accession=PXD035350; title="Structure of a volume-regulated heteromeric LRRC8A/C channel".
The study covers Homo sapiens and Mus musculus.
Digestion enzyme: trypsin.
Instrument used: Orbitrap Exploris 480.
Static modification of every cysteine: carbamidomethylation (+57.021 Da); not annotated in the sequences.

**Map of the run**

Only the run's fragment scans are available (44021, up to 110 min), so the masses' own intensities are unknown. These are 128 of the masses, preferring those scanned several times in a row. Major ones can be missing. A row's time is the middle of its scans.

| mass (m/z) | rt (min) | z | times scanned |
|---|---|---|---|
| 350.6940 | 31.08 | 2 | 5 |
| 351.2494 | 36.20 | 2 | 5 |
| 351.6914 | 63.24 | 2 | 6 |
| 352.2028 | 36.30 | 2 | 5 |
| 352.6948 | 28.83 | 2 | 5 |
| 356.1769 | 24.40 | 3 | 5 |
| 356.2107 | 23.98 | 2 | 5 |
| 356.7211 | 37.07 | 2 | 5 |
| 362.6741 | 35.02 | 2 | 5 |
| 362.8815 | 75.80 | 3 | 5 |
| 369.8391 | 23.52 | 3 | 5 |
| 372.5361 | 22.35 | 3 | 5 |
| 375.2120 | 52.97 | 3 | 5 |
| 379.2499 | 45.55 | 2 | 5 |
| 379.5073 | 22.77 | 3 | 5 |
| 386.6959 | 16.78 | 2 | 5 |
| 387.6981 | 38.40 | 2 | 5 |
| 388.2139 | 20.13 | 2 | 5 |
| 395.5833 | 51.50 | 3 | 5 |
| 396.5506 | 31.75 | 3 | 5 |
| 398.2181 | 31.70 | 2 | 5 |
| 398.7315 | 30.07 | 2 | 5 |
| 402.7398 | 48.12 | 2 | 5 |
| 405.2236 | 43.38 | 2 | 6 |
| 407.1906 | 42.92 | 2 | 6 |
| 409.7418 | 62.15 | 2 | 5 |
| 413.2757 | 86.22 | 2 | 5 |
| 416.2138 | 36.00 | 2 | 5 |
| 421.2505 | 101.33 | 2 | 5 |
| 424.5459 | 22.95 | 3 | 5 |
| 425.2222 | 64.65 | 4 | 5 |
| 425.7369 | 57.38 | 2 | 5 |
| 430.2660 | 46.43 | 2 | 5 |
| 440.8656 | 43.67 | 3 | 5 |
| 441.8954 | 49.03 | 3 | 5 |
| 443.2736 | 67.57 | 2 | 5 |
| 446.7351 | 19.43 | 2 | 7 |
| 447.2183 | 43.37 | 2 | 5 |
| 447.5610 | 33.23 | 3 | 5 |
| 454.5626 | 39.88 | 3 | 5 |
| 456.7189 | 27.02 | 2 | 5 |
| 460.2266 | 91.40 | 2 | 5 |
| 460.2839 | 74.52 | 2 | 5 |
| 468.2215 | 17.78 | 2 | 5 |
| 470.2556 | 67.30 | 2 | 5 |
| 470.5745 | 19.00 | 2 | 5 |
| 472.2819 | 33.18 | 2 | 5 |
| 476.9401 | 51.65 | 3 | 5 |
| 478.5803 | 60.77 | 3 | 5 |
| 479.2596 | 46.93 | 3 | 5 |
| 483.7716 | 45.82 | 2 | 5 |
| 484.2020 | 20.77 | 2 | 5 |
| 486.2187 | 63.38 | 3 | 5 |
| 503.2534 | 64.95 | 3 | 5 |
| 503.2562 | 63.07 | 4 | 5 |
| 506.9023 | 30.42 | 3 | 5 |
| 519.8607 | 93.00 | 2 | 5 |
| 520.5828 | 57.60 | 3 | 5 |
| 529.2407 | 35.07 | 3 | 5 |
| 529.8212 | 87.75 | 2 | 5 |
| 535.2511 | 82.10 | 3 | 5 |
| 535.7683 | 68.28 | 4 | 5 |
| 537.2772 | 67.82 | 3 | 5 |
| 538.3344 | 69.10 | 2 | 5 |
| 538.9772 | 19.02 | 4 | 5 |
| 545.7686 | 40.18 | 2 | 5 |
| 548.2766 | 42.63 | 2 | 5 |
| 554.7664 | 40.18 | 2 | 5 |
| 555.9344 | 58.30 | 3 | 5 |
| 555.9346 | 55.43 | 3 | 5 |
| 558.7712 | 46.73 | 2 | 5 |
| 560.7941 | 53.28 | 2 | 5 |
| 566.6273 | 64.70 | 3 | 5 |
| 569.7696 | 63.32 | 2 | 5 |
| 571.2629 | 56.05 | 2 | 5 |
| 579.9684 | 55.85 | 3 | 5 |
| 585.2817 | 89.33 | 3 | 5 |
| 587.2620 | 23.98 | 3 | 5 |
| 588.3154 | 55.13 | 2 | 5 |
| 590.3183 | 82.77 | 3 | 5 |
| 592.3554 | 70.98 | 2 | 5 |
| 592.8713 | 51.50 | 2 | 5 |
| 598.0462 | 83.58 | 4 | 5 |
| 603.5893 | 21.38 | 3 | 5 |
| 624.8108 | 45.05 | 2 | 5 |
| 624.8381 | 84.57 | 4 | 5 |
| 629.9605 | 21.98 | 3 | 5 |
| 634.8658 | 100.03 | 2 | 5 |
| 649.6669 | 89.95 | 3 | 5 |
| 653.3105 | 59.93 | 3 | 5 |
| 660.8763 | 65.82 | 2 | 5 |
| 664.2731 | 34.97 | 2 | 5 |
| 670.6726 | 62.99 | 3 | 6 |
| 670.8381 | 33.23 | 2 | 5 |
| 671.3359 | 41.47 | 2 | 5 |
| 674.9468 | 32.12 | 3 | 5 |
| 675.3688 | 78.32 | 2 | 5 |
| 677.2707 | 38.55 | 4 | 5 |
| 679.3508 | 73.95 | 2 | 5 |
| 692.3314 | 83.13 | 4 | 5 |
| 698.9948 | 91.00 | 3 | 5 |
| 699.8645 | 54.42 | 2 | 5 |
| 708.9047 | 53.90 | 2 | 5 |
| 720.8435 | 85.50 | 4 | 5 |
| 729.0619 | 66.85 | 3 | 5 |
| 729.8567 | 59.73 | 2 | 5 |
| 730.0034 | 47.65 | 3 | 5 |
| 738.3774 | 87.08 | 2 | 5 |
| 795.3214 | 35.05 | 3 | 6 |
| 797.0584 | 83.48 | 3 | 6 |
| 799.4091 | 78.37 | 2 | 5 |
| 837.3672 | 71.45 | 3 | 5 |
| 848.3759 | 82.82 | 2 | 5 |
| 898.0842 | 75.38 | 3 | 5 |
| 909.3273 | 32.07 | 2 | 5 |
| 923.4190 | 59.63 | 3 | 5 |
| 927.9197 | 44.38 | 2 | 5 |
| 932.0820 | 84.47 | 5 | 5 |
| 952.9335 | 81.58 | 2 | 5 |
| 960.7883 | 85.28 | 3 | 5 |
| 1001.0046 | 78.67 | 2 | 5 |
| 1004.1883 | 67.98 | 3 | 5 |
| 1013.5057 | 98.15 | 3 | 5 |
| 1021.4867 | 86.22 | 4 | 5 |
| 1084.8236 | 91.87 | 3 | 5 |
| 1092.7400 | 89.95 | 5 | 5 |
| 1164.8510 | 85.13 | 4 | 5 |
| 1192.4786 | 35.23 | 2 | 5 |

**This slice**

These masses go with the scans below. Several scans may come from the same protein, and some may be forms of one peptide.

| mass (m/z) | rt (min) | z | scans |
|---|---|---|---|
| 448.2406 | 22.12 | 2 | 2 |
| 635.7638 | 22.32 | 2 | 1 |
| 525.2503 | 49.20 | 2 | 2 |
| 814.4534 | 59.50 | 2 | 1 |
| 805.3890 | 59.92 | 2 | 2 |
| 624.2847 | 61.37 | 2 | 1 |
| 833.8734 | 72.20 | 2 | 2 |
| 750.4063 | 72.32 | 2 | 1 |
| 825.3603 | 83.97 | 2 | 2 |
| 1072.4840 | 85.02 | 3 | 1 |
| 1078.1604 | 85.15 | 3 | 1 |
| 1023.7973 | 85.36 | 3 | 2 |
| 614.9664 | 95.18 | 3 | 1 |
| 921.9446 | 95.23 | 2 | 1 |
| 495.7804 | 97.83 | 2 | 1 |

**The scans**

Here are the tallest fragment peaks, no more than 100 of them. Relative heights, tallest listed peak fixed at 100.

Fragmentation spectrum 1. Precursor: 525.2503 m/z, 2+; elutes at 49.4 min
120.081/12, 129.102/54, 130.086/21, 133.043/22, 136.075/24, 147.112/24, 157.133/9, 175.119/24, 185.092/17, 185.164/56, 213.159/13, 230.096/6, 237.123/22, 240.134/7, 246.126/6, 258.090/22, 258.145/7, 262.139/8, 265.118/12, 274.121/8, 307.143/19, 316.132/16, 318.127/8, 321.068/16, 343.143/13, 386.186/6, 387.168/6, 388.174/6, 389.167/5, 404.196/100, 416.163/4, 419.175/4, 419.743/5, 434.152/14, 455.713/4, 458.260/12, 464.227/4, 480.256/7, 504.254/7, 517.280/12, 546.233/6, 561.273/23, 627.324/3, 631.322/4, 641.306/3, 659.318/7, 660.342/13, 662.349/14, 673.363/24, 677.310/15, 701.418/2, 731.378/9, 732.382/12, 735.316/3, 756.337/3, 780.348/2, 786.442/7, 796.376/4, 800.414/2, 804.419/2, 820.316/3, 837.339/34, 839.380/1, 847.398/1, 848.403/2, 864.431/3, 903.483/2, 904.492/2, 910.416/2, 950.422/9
Matched peaks:
129.102 → y1-H2O
130.086 → y1-NH3
133.043 → imm(C(cam))
147.112 → y1
185.164 → a2
213.159 → b2
307.143 → y2
386.186 → y3-H2O
387.168 → y3-NH3
404.196 → y3
419.175 → y6^2
434.152 → int LCC
517.280 → y4
677.310 → y5
820.316 → y6-NH3
837.339 → y6
950.422 → y7
Sequences that fit:
#1 VLCCLPCK - 0.99
Protein: Volume-regulated anion channel subunit LRRC8B (LRRC8B, Q6P9F7)

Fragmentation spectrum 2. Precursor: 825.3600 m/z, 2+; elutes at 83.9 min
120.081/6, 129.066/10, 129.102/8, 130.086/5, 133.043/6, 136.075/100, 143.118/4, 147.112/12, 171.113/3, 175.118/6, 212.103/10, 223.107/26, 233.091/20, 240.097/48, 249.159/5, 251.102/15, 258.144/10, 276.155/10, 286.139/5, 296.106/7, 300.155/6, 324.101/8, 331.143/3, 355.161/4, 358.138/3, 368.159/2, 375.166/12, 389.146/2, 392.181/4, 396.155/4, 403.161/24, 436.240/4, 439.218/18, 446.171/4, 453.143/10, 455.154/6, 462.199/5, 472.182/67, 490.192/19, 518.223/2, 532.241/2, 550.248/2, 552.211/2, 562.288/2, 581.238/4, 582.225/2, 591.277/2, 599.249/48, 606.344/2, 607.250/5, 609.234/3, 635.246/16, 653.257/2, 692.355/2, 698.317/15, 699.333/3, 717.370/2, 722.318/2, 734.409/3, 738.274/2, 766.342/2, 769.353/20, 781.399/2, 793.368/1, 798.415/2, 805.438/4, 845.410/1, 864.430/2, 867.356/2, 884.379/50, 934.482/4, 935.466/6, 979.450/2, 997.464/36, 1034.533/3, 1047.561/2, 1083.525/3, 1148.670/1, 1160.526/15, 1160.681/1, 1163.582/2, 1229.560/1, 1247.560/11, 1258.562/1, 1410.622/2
Matched peaks:
129.102 → y1-H2O
130.086 → y1-NH3
133.043 → imm(C(cam))
136.075 → imm(Y)
143.118 → int AV-CO
147.112 → y1
171.113 → int AV
212.103 → a2
223.107 → int YS-CO
233.091 → int YS-H2O
240.097 → b2
251.102 → int YS
258.144 → y2-H2O
276.155 → y2
286.139 → int DAV
296.106 → int CY-CO
300.155 → int IDA
324.101 → int CY
331.143 → int AVC
375.166 → a3
392.181 → int YID
403.161 → b3
439.218 → y3
446.171 → int DAVC
453.143 → int CYE
462.199 → a4
472.182 → b4-H2O
490.192 → b4
552.211 → int VCYE
581.238 → y4-H2O
582.225 → y4-NH3
599.249 → y4
635.246 → b5-H2O
653.257 → b5
698.317 → y5
766.342 → b6
769.353 → y6
867.356 → y7-NH3
884.379 → y7
979.450 → y8-H2O
997.464 → y8
1160.526 → y9
1247.560 → y10
1410.622 → y11
Sequences that fit:
#1 [-17.0265]-QQYSYIDAVCYEK - 0.99
Protein: Volume-regulated anion channel subunit LRRC8B (LRRC8B, Q6P9F7)

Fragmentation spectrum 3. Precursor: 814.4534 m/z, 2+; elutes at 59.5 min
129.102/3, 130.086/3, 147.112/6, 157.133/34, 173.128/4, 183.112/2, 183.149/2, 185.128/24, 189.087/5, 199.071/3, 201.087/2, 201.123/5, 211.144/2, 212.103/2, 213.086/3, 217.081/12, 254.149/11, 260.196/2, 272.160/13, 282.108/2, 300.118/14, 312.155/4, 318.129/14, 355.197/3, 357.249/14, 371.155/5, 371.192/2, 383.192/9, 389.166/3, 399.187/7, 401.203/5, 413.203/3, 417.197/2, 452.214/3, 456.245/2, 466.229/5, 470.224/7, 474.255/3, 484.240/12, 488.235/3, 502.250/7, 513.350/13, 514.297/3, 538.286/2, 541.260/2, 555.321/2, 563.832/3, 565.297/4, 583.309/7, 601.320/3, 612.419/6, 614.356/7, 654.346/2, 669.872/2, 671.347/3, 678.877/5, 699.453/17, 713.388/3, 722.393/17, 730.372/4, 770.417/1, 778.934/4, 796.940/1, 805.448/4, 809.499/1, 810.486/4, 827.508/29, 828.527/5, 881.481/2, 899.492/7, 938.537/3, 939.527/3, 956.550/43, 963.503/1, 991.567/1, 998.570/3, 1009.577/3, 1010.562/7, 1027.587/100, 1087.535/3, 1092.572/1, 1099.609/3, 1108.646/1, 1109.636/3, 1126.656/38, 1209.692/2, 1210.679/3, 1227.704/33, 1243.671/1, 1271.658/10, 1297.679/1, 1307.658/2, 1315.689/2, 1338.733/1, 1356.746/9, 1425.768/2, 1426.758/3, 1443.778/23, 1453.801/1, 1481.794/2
Matched peaks:
129.102 → y1-H2O
130.086 → y1-NH3
147.112 → y1
157.133 → a2
173.128 → int LS-CO
183.112 → int LS-H2O
183.149 → int PL-CO
185.128 → b2
189.087 → int SE-CO
199.071 → int SE-H2O
201.087 → int AE
201.123 → int LS
211.144 → int PL
217.081 → int SE
254.149 → b3-H2O
260.196 → y2
272.160 → b3
300.118 → int SET-H2O
318.129 → int SET
357.249 → y3
383.192 → b4-H2O
401.203 → b4
417.197 → int SETV
474.255 → a5
484.240 → b5-H2O
502.250 → b5
513.350 → y4
514.297 → y9^2
555.321 → y10-NH3^2
563.832 → y10^2
583.309 → b6-H2O
601.320 → b6
612.419 → y5
614.356 → y11^2
654.346 → b7-H2O
669.872 → y12-H2O^2
678.877 → y12^2
699.453 → y6
713.388 → y13-H2O^2
722.393 → y13^2
770.417 → y14-NH3^2
778.934 → y14^2
805.448 → parent-H2O^2
809.499 → y7-H2O
810.486 → y7-NH3
827.508 → y7
938.537 → y8-H2O
939.527 → y8-NH3
956.550 → y8
1009.577 → y9-H2O
1010.562 → y9-NH3
1027.587 → y9
1108.646 → y10-H2O
1109.636 → y10-NH3
1126.656 → y10
1209.692 → y11-H2O
1210.679 → y11-NH3
1227.704 → y11
1271.658 → b12
1338.733 → y12-H2O
1356.746 → y12
1425.768 → y13-H2O
1426.758 → y13-NH3
1443.778 → y13
1453.801 → a14
1481.794 → b14
Sequences that fit:
#1 ALSETVAEQSVRPLK - 0.99
Protein: Volume-regulated anion channel subunit LRRC8B (LRRC8B, Q6P9F7)

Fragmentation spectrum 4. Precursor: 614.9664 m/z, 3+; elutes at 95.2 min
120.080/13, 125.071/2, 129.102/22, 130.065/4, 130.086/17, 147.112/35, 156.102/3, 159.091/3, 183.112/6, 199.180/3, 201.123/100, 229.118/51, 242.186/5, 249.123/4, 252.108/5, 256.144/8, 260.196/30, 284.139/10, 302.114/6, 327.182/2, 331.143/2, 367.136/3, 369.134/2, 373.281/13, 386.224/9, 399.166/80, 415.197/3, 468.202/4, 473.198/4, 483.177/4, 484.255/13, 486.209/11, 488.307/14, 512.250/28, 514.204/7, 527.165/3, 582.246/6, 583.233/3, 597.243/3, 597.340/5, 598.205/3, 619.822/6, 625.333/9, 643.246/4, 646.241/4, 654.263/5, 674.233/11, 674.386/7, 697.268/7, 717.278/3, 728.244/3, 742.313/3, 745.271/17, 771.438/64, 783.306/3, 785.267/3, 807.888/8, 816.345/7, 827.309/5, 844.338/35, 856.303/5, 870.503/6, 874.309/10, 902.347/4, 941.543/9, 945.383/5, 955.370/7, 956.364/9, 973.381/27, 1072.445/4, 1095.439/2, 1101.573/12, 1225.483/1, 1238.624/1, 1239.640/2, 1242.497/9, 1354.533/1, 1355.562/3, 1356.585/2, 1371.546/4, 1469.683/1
Matched peaks:
120.080 → imm(F)
129.102 → y1-H2O
130.086 → y1-NH3
147.112 → y1
159.091 → imm(W)
201.123 → a2
229.118 → b2
242.186 → y2-H2O
252.108 → int NH
256.144 → int PW-CO
260.196 → y2
284.139 → int PW
302.114 → int WD
331.143 → int CAV
367.136 → int DNH
369.134 → int HCA
373.281 → y3
386.224 → y6^2
399.166 → int PWD
415.197 → int WDI
468.202 → int HCAV
473.198 → b4-H2O
483.177 → int NHCA
488.307 → y4
512.250 → int PWDI
514.204 → int FDNH
527.165 → int DNHC
619.822 → y10^2
625.333 → int PWDIL
674.386 → y5
742.313 → b6
771.438 → y6
807.888 → y13^2
870.503 → y7
902.347 → b7
941.543 → y8
945.383 → a8
955.370 → b8-H2O
973.381 → b8
1072.445 → b9
1101.573 → y9
1238.624 → y10
Sequences that fit:
#1 VEFDNHCAVPWDILK - 0.99
Protein: Volume-regulated anion channel subunit LRRC8B (LRRC8B, Q6P9F7)

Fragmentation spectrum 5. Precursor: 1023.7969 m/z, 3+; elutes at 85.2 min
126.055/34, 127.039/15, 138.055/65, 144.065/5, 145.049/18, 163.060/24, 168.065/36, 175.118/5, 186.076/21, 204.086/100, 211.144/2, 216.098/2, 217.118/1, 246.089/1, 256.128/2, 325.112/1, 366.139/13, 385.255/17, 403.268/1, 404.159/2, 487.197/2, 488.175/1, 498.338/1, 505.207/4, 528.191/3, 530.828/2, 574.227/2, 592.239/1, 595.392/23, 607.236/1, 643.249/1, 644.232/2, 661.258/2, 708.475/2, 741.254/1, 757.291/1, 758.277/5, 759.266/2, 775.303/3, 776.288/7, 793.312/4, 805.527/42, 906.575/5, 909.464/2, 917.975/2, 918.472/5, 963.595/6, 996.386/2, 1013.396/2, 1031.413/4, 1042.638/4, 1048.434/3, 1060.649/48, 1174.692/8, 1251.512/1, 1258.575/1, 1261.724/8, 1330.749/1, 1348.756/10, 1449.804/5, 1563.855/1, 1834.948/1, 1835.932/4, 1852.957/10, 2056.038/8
Matched peaks:
138.055 → HexNAc fragment
144.065 → HexNAc fragment
168.065 → HexNAc-2H2O
175.118 → y1
186.076 → HexNAc-H2O
204.086 → HexNAc
211.144 → int PL
216.098 → int NT
246.089 → int MN
256.128 → int PGT
366.139 → HexHexNAc
385.255 → y3
403.268 → y7^2
404.159 → b4
487.197 → b5-H2O
488.175 → b5-NH3
498.338 → y4
505.207 → b5
528.191 → Hex2HexNAc
530.828 → y10^2
574.227 → b6-H2O
592.239 → b6
595.392 → y5
661.258 → b7-H2O
708.475 → y6
775.303 → b8-H2O
776.288 → b8-NH3
793.312 → b8
805.527 → y7
906.575 → y8
963.595 → y9
1031.413 → b11-NH3
1042.638 → y10-H2O
1048.434 → b11
1060.649 → y10
1174.692 → y11
1258.575 → b13
1261.724 → y12
1330.749 → y13-H2O
1348.756 → y13
1449.804 → y14
1563.855 → y15
1852.957 → Y0
2056.038 → Y1
Sequences that fit:
#1 ASMN[+1216.4229]TSSNPGTPLPLPLR - 0.90
Protein: Volume-regulated anion channel subunit LRRC8B (LRRC8B, Q6P9F7)

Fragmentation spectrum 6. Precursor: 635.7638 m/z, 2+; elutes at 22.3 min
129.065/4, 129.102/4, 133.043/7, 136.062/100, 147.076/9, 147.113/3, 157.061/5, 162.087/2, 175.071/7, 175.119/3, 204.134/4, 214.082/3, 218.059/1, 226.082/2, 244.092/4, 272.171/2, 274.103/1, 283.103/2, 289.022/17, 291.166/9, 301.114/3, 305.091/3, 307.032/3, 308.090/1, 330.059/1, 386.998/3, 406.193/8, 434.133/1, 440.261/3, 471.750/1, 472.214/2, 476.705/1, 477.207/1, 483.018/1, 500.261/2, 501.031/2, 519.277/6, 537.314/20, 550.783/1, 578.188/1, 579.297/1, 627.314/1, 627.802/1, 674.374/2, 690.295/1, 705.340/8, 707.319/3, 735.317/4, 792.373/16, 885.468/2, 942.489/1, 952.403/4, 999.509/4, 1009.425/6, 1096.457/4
Matched peaks:
129.102 → y1-H2O
133.043 → imm(C(cam))
147.076 → a2
147.113 → y1
157.061 → b2-H2O
175.071 → b2
204.134 → y2
244.092 → b3-H2O
274.103 → int SAD
291.166 → y3
301.114 → b4-H2O
305.091 → int SGC
406.193 → y4
434.133 → int CSAD
476.705 → y9^2
477.207 → y9^2 M+1
519.277 → y5
705.340 → y7
792.373 → y8
952.403 → y9
1009.425 → y10
1096.457 → y11
Sequences that fit:
#1 SSSGCSADIDSGK - 0.99
Protein: Volume-regulated anion channel subunit LRRC8B (LRRC8B, Q6P9F7)

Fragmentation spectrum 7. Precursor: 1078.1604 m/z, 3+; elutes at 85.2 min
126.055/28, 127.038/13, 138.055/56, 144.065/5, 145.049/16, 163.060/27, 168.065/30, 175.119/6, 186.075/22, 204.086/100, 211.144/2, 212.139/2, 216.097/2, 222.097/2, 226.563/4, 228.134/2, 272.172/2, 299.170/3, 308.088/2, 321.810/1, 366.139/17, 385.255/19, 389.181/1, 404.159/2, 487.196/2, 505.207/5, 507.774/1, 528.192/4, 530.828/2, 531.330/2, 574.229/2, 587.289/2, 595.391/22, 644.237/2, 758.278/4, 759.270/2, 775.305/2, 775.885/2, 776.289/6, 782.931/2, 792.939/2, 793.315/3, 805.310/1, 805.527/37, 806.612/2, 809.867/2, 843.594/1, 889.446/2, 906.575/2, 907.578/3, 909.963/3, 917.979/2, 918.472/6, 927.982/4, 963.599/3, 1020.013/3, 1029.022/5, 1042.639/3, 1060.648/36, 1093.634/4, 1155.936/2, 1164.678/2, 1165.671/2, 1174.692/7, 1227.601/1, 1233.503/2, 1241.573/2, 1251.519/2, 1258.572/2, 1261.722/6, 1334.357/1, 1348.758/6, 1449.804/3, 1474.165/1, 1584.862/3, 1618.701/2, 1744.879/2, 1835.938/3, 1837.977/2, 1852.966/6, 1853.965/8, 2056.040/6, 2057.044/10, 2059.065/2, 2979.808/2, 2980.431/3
Matched peaks:
138.055 → HexNAc fragment
144.065 → HexNAc fragment
168.065 → HexNAc-2H2O
175.119 → y1
186.075 → HexNAc-H2O
204.086 → HexNAc
211.144 → int PL
216.097 → int NT
366.139 → HexHexNAc
385.255 → y3
404.159 → b4
487.196 → b5-H2O
505.207 → b5
528.192 → Hex2HexNAc
530.828 → y10^2
574.229 → b6-H2O
595.391 → y5
775.305 → b8-H2O
776.289 → b8-NH3
793.315 → b8
805.527 → y7
906.575 → y8
963.599 → y9
1042.639 → y10-H2O
1060.648 → y10
1174.692 → y11
1258.572 → b13
1261.722 → y12
1348.758 → y13
1449.804 → y14
1852.966 → Y0
1853.965 → Y0 M+1
2056.040 → Y1
2057.044 → Y1 M+1
Sequences that fit:
#1 ASMNTSSNPGTPLPLPLR carrying about 1379 Da of N-glycan of unsettled composition, taking the precursor as the M+1 isotope peak - 0.90
Protein: Volume-regulated anion channel subunit LRRC8B (LRRC8B, Q6P9F7)

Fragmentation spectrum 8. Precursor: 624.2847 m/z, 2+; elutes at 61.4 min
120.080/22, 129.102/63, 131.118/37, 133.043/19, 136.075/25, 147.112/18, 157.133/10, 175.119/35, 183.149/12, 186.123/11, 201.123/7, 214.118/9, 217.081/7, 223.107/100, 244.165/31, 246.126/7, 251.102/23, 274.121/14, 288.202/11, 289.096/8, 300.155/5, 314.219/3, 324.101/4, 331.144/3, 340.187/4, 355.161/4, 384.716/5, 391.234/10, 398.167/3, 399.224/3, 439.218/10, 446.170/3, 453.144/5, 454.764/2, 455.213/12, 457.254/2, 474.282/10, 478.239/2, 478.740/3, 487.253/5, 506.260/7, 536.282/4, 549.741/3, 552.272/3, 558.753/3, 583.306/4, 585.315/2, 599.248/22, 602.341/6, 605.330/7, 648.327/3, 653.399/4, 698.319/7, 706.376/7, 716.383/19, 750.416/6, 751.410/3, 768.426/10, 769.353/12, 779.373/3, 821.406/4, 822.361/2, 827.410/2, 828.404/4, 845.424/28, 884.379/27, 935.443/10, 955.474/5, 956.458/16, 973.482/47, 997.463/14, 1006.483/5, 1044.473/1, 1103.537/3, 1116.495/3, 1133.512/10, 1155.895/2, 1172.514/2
Compared with scan 2, this peptide measures about 402.15 Da lighter. Recurring here: that scan's y1, y3, y4, y5, y6, y7 and y8. Shifted by that mass: that scan's b5 to 251.102 (b2 here).
Matched peaks:
129.102 → y1-H2O
133.043 → imm(C(cam))
136.075 → imm(Y)
147.112 → y1
223.107 → a2
251.102 → b2
300.155 → int IDA
331.144 → int AVC
399.224 → int IDAV
439.218 → y3
446.170 → int DAVC
453.144 → int CYE
599.248 → y4
698.319 → y5
769.353 → y6
884.379 → y7
997.463 → y8
Sequences that fit:
#1 SYIDAVCYEK - 0.99
Protein: Volume-regulated anion channel subunit LRRC8B (LRRC8B, Q6P9F7)

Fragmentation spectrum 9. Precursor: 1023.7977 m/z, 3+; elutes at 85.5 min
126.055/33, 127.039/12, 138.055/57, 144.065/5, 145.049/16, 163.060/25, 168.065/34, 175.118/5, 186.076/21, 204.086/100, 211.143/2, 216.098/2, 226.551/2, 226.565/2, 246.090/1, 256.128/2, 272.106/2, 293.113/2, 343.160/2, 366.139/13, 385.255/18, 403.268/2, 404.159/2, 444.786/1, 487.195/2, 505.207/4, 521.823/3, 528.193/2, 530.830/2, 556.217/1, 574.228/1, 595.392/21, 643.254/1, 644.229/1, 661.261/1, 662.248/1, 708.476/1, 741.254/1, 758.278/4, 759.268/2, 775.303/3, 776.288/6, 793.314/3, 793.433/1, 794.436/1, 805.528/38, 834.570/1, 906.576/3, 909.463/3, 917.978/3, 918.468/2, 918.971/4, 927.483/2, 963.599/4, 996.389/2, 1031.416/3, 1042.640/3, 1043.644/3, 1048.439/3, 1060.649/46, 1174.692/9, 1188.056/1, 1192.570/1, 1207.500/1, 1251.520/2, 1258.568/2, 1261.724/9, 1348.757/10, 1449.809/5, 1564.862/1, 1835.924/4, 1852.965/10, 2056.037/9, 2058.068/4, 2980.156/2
Matched peaks:
138.055 → HexNAc fragment
144.065 → HexNAc fragment
168.065 → HexNAc-2H2O
175.118 → y1
186.076 → HexNAc-H2O
204.086 → HexNAc
211.143 → int PL
216.098 → int NT
246.090 → int MN
256.128 → int PGT
272.106 → b3-H2O
366.139 → HexHexNAc
385.255 → y3
403.268 → y7^2
404.159 → b4
444.786 → y8-H2O^2
487.195 → b5-H2O
505.207 → b5
521.823 → y10-H2O^2
528.193 → Hex2HexNAc
530.830 → y10^2
574.228 → b6-H2O
595.392 → y5
661.261 → b7-H2O
662.248 → b7-NH3
708.476 → y6
775.303 → b8-H2O
776.288 → b8-NH3
793.314 → b8
805.528 → y7
906.576 → y8
963.599 → y9
1031.416 → b11-NH3
1042.640 → y10-H2O
1043.644 → y10-H2O M+1
1048.439 → b11
1060.649 → y10
1174.692 → y11
1258.568 → b13
1261.724 → y12
1348.757 → y13
1449.809 → y14
1852.965 → Y0
2056.037 → Y1
Sequences that fit:
#1 ASMN[+1216.4229]TSSNPGTPLPLPLR - 0.90
Protein: Volume-regulated anion channel subunit LRRC8B (LRRC8B, Q6P9F7)

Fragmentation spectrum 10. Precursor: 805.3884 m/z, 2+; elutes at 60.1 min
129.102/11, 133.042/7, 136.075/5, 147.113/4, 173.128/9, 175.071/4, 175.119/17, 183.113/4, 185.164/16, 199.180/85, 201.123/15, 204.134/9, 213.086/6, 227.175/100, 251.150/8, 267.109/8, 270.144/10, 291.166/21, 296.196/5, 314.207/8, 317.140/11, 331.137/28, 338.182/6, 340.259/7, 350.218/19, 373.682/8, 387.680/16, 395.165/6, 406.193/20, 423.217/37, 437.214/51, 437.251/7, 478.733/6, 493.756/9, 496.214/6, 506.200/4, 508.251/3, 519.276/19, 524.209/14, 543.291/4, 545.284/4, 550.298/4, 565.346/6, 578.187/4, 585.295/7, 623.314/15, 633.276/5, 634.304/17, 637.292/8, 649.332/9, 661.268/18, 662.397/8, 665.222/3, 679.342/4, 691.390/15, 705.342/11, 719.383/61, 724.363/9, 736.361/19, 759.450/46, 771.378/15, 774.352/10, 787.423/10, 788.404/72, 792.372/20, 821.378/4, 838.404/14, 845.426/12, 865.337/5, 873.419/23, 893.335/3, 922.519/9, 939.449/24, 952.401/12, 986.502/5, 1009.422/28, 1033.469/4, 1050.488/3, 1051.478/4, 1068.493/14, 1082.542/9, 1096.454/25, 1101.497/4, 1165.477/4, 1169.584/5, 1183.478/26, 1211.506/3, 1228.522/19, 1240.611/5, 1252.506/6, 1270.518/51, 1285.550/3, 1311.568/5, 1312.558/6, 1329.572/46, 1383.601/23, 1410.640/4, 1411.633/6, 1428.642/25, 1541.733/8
Compared with scan 6, this peptide measures about 339.25 Da heavier. Shared peaks include that scan's y3, y4, y5, y7, y8, y9, y10 and y11.
Matched peaks:
129.102 → y1-H2O
133.042 → imm(C(cam))
147.113 → y1
199.180 → a2
204.134 → y2
227.175 → b2
291.166 → y3
296.196 → int LLS-H2O
314.207 → int LLS
340.259 → b3
387.680 → y8-H2O^2
406.193 → y4
496.214 → y10-H2O^2
519.276 → y5
634.304 → y6
705.342 → y7
792.372 → y8
952.401 → y9
1009.422 → y10
1096.454 → y11
1165.477 → y12-H2O
1183.478 → y12
1252.506 → y13-H2O
1270.518 → y13
1383.601 → y14
Sequences that fit:
#1 ILLSSSGCSADIDSGK - 0.99
Protein: Volume-regulated anion channel subunit LRRC8B (LRRC8B, Q6P9F7)
Further peaks fit a co-eluting peptide: VLHEAEGHIVTCETNTGEVYR/3 at m/z 805.39, with y1 175.119, y2 338.182, b3 350.218, y3 437.251, b5 550.298, y5 623.314, b6 679.342, y6 724.363, b7 736.361, y7 838.404, b8 873.419, y8 939.449, b9 986.502, y9 1068.493, y10 1228.522, y11 1329.572, y12 1428.642

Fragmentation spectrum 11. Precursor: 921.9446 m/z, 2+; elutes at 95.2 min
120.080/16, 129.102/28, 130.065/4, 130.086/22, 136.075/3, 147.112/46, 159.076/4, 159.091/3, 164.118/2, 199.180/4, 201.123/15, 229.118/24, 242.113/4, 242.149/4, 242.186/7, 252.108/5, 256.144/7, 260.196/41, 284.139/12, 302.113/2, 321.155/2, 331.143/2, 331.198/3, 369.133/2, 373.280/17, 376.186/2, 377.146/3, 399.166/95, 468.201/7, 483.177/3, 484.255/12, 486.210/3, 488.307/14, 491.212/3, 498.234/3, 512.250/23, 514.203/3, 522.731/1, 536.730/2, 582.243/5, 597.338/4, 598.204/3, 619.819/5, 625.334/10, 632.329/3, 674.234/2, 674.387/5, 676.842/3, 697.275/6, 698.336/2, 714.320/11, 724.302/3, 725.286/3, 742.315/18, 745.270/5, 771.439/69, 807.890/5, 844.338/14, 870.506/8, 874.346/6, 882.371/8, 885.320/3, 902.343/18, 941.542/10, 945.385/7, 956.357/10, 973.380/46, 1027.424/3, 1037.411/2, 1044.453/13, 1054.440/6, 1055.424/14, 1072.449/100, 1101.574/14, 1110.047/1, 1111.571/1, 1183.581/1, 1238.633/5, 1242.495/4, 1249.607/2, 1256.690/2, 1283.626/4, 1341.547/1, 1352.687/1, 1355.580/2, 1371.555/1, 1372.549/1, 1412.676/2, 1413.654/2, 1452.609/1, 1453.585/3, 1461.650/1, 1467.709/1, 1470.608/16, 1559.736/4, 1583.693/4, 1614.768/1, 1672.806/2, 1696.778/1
The same neutral mass as scan 4, in a different charge state and at about the same time. Recurring here: that scan's y5, y6, y7, y8, y9, y10, y10^2 and y13^2.
Matched peaks:
120.080 → imm(F)
129.102 → y1-H2O
130.086 → y1-NH3
147.112 → y1
159.091 → imm(W)
201.123 → a2
229.118 → b2
242.186 → y2-H2O
252.108 → int NH
256.144 → int PW-CO
260.196 → y2
284.139 → int PW
302.113 → int WD
331.143 → int CAV
369.133 → int HCA
373.280 → y3
376.186 → b3
377.146 → int FDN
399.166 → int PWD
468.201 → int HCAV
483.177 → int NHCA
488.307 → y4
491.212 → b4
498.234 → int VPWD
512.250 → int PWDI
514.203 → int FDNH
536.730 → b9^2
619.819 → y10^2
625.334 → int PWDIL
674.387 → y5
676.842 → y11^2
714.320 → a6
724.302 → b6-H2O
725.286 → b6-NH3
742.315 → b6
771.439 → y6
807.890 → y13^2
870.506 → y7
874.346 → a7
885.320 → b7-NH3
902.343 → b7
941.542 → y8
945.385 → a8
956.357 → b8-NH3
973.380 → b8
1044.453 → a9
1054.440 → b9-H2O
1055.424 → b9-NH3
1072.449 → b9
1101.574 → y9
1238.633 → y10
1352.687 → y11
1355.580 → b11
1452.609 → b12-H2O
1453.585 → b12-NH3
1467.709 → y12
1470.608 → b12
1583.693 → b13
1614.768 → y13
1696.778 → b14
Sequences that fit:
#1 VEFDNHCAVPWDILK - 0.99
Protein: Volume-regulated anion channel subunit LRRC8B (LRRC8B, Q6P9F7)

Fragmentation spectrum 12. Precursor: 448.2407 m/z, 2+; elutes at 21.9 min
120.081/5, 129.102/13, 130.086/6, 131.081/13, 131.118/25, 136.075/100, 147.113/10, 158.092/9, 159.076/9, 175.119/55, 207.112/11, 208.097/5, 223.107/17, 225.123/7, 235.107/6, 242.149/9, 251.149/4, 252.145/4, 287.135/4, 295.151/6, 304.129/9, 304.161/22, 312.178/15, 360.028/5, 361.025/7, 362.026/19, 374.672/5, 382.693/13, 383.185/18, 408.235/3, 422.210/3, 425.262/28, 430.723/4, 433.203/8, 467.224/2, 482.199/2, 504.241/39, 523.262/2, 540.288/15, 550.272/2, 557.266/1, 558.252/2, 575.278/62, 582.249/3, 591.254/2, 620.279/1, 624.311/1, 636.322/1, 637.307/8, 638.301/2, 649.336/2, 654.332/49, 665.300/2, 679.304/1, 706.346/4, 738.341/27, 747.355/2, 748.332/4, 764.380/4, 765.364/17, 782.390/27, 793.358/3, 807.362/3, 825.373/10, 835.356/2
Matched peaks:
158.092 → y1-NH3
175.119 → y1
225.123 → b2-NH3
242.149 → b2
295.151 → y2-NH3
312.178 → y2
382.693 → y6-H2O^2
383.185 → y6-NH3^2
408.235 → y3-NH3
425.262 → y3
523.262 → y4-NH3
540.288 → y4
636.322 → y5-H2O
637.307 → y5-NH3
654.332 → y5
764.380 → y6-H2O
765.364 → y6-NH3
782.390 → y6
Sequences that fit:
#1 IQNDLHR - 0.99
Protein: Volume-regulated anion channel subunit LRRC8B (LRRC8B, Q6P9F7)
Further peaks fit a co-eluting peptide: ASYAAEER/2 at m/z 448.71, with b2 159.076, y2 304.161, y3 433.203, y4 504.241, y5 575.278, y6 738.341, y7 825.373

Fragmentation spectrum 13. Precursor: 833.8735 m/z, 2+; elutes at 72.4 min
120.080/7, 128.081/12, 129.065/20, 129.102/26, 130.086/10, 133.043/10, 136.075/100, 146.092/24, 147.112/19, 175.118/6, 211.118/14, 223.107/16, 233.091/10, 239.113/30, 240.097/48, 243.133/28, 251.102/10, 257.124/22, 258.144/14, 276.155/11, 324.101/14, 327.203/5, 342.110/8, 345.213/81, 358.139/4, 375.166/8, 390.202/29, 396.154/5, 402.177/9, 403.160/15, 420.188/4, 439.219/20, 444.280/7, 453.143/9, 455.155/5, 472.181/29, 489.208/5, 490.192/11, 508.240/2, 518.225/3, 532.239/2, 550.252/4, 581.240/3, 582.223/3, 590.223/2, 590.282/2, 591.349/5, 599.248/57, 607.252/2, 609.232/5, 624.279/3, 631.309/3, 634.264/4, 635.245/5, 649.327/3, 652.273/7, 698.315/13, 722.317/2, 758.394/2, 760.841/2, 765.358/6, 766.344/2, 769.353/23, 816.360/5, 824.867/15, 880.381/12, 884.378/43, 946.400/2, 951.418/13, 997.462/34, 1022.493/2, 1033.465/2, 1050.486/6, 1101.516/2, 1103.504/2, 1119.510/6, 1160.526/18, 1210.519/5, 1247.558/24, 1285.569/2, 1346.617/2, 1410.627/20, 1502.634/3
Relative to scan 2, this peptide measures about 17.03 Da heavier. The peaks in common include that scan's y4, y5, y6, y7, y8, y9, y10 and y11. Shifted by that mass: that scan's b2 to 257.124, b3 to 420.188.
Matched peaks:
129.102 → y1-H2O
130.086 → y1-NH3
133.043 → imm(C(cam))
136.075 → imm(Y)
147.112 → y1
223.107 → int YS-CO
233.091 → int YS-H2O
239.113 → b2-H2O
240.097 → b2-NH3
251.102 → int YS
257.124 → b2
258.144 → y2-H2O
276.155 → y2
324.101 → int CY
402.177 → b3-H2O
403.160 → b3-NH3
420.188 → b3
439.219 → y3
453.143 → int CYE
489.208 → b4-H2O
490.192 → b4-NH3
581.240 → y4-H2O
582.223 → y4-NH3
599.248 → y4
624.279 → y10^2
652.273 → b5-H2O
698.315 → y5
760.841 → y12-H2O^2
765.358 → b6-H2O
766.344 → b6-NH3
769.353 → y6
824.867 → parent-H2O^2
880.381 → b7-H2O
884.378 → y7
951.418 → b8-H2O
997.462 → y8
1050.486 → b9-H2O
1160.526 → y9
1210.519 → b10-H2O
1247.558 → y10
1410.627 → y11
1502.634 → b12-H2O
Sequences that fit:
#1 QQYSYIDAVCYEK - 0.99
Protein: Volume-regulated anion channel subunit LRRC8B (LRRC8B, Q6P9F7)

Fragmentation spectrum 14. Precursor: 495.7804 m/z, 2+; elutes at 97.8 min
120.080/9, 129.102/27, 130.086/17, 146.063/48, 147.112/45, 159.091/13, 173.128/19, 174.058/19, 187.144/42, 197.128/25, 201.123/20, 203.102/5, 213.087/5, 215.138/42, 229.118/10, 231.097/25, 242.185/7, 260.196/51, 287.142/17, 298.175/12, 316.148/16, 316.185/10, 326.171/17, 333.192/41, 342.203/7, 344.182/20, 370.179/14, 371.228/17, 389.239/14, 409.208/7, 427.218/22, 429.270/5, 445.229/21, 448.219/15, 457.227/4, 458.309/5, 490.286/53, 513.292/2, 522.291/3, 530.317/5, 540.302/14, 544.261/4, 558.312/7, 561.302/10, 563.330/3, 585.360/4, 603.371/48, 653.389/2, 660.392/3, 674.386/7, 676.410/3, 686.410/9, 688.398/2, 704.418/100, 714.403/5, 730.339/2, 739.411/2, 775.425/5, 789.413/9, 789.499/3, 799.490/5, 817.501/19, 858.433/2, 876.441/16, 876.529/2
Matched peaks:
129.102 → y1-H2O
130.086 → y1-NH3
146.063 → a1
147.112 → y1
174.058 → b1
187.144 → int IT-CO
197.128 → int IT-H2O
203.102 → int TE-CO
213.087 → int TE-H2O
215.138 → int IT
231.097 → int TE
242.185 → y2-H2O
260.196 → y2
287.142 → b2
298.175 → int TLT-H2O
316.185 → int TLT
326.171 → int LTE-H2O
344.182 → int LTE
370.179 → b3-H2O
371.228 → y3-H2O
389.239 → y3
429.270 → int ITLT
445.229 → int TLTE
490.286 → y4
585.360 → y5-H2O
603.371 → y5
686.410 → y6-H2O
704.418 → y6
799.490 → y7-H2O
817.501 → y7
Sequences that fit:
#1 [+42.0106]-MITLTELK - 0.99
Protein: Volume-regulated anion channel subunit LRRC8B (LRRC8B, Q6P9F7)

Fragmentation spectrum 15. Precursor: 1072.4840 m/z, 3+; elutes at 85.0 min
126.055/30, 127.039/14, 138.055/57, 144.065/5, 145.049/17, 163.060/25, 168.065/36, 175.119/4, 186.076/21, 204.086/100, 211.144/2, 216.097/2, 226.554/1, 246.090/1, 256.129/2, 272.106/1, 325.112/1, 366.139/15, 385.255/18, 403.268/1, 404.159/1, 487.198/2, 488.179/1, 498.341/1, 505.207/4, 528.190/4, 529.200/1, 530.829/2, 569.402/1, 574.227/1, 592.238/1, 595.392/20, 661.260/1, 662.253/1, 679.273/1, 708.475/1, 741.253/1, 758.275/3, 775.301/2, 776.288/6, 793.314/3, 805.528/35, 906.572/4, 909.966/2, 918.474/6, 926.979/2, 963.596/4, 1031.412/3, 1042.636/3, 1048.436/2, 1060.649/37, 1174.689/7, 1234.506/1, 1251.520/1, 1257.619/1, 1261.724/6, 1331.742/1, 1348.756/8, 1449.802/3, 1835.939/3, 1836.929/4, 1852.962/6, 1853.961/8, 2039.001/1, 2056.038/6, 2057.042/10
Matched peaks:
138.055 → HexNAc fragment
144.065 → HexNAc fragment
168.065 → HexNAc-2H2O
175.119 → y1
186.076 → HexNAc-H2O
204.086 → HexNAc
211.144 → int PL
216.097 → int NT
246.090 → int MN
256.129 → int PGT
272.106 → b3-H2O
366.139 → HexHexNAc
385.255 → y3
403.268 → y7^2
404.159 → b4
487.198 → b5-H2O
488.179 → b5-NH3
498.341 → y4
505.207 → b5
528.190 → Hex2HexNAc
530.829 → y10^2
574.227 → b6-H2O
592.238 → b6
595.392 → y5
661.260 → b7-H2O
679.273 → b7
708.475 → y6
775.301 → b8-H2O
776.288 → b8-NH3
793.314 → b8
805.528 → y7
906.572 → y8
926.979 → Y0^2
963.596 → y9
1031.412 → b11-NH3
1042.636 → y10-H2O
1048.436 → b11
1060.649 → y10
1174.689 → y11
1261.724 → y12
1348.756 → y13
1449.802 → y14
1852.962 → Y0
1853.961 → Y0 M+1
2056.038 → Y1
2057.042 → Y1 M+1
Sequences that fit:
#1 ASMNTSSNPGTPLPLPLR carrying about 1362 Da of N-glycan of unsettled composition - 0.90
Protein: Volume-regulated anion channel subunit LRRC8B (LRRC8B, Q6P9F7)

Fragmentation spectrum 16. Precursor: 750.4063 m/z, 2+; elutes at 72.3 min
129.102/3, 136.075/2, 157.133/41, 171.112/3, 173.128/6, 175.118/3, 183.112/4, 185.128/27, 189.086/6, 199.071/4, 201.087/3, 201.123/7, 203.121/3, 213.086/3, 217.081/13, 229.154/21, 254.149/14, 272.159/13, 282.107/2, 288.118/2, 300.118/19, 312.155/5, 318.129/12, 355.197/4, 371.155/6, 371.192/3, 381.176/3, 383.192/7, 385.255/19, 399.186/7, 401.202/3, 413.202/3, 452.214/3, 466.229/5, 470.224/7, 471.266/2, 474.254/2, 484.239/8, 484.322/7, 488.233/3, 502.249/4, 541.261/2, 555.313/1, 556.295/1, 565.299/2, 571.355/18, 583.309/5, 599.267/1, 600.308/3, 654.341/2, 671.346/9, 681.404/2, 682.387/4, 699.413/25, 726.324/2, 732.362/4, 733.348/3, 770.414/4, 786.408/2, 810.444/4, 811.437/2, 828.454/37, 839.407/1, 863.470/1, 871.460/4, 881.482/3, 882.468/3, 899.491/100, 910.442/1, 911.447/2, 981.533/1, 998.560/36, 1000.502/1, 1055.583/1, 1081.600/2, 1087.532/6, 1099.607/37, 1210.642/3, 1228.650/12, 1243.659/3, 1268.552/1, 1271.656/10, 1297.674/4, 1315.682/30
Relative to scan 3, this peptide measures about 128.09 Da lighter. The peaks in common include scan 3's b2, b3, b4, b5 and b12. Shifted by that mass: that scan's y3 to 229.154 (y2 here), y4 to 385.255 (y3 here), y5 to 484.322 (y4 here), y6 to 571.355 (y5 here), y7 to 699.413 (y6 here).
Matched peaks:
157.133 → a2
171.112 → int VA
173.128 → int LS-CO
183.112 → int LS-H2O
185.128 → b2
189.086 → int SE-CO
199.071 → int SE-H2O
201.087 → int AE
201.123 → int LS
217.081 → int SE
229.154 → y2
254.149 → b3-H2O
272.159 → b3
300.118 → int SET-H2O
318.129 → int SET
383.192 → b4-H2O
385.255 → y3
401.202 → b4
471.266 → int QSVR
474.254 → a5
484.239 → b5-H2O
484.322 → y4
502.249 → b5
571.355 → y5
583.309 → b6-H2O
654.341 → b7-H2O
681.404 → y6-H2O
682.387 → y6-NH3
699.413 → y6
810.444 → y7-H2O
828.454 → y7
881.482 → y8-H2O
882.468 → y8-NH3
899.491 → y8
911.447 → b9-H2O
981.533 → y9-NH3
998.560 → y9
1081.600 → y10-H2O
1099.607 → y10
1210.642 → y11-H2O
1228.650 → y11
1243.659 → a12
1271.656 → b12
1297.674 → y12-H2O
1315.682 → y12
Sequences that fit:
#1 ALSETVAEQSVRPL - 0.99
Protein: Volume-regulated anion channel subunit LRRC8B (LRRC8B, Q6P9F7)

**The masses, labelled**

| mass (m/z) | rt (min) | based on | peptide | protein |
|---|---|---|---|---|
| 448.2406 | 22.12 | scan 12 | IQNDLHR | LRRC8B |
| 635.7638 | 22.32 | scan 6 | SSSGCSADIDSGK | LRRC8B |
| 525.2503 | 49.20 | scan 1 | VLCCLPCK | LRRC8B |
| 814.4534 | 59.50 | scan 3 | ALSETVAEQSVRPLK | LRRC8B |
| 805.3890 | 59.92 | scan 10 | ILLSSSGCSADIDSGK | LRRC8B |
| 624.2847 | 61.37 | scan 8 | SYIDAVCYEK | LRRC8B |
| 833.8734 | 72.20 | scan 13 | QQYSYIDAVCYEK | LRRC8B |
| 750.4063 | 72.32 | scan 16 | ALSETVAEQSVRPL | LRRC8B |
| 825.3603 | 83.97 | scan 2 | [-17.0265]-QQYSYIDAVCYEK | LRRC8B |
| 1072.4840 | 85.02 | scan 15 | ASMNTSSNPGTPLPLPLR plus an N-glycan near 1362 Da; its composition is open | LRRC8B |
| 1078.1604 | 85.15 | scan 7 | ASMNTSSNPGTPLPLPLR, glycosylated (about 1379 Da of glycan, composition uncertain), taking the precursor as the M+1 isotope peak | LRRC8B |
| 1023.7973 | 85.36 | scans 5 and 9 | ASMN[+1216.4229]TSSNPGTPLPLPLR | LRRC8B |
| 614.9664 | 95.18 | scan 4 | VEFDNHCAVPWDILK | LRRC8B |
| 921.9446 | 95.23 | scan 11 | VEFDNHCAVPWDILK | LRRC8B |
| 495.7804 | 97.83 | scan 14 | [+42.0106]-MITLTELK | LRRC8B |

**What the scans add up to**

- Scans 1, 2, 3, 4, 5, 6, 7, 8, 9, 10, 11, 12, 13, 14, 15 and 16: 11 peptides of Volume-regulated anion channel subunit LRRC8B (LRRC8B, Q6P9F7). These scans cover residues 1-8, 52-112, 168-182 and 188-203 of its 803 residues.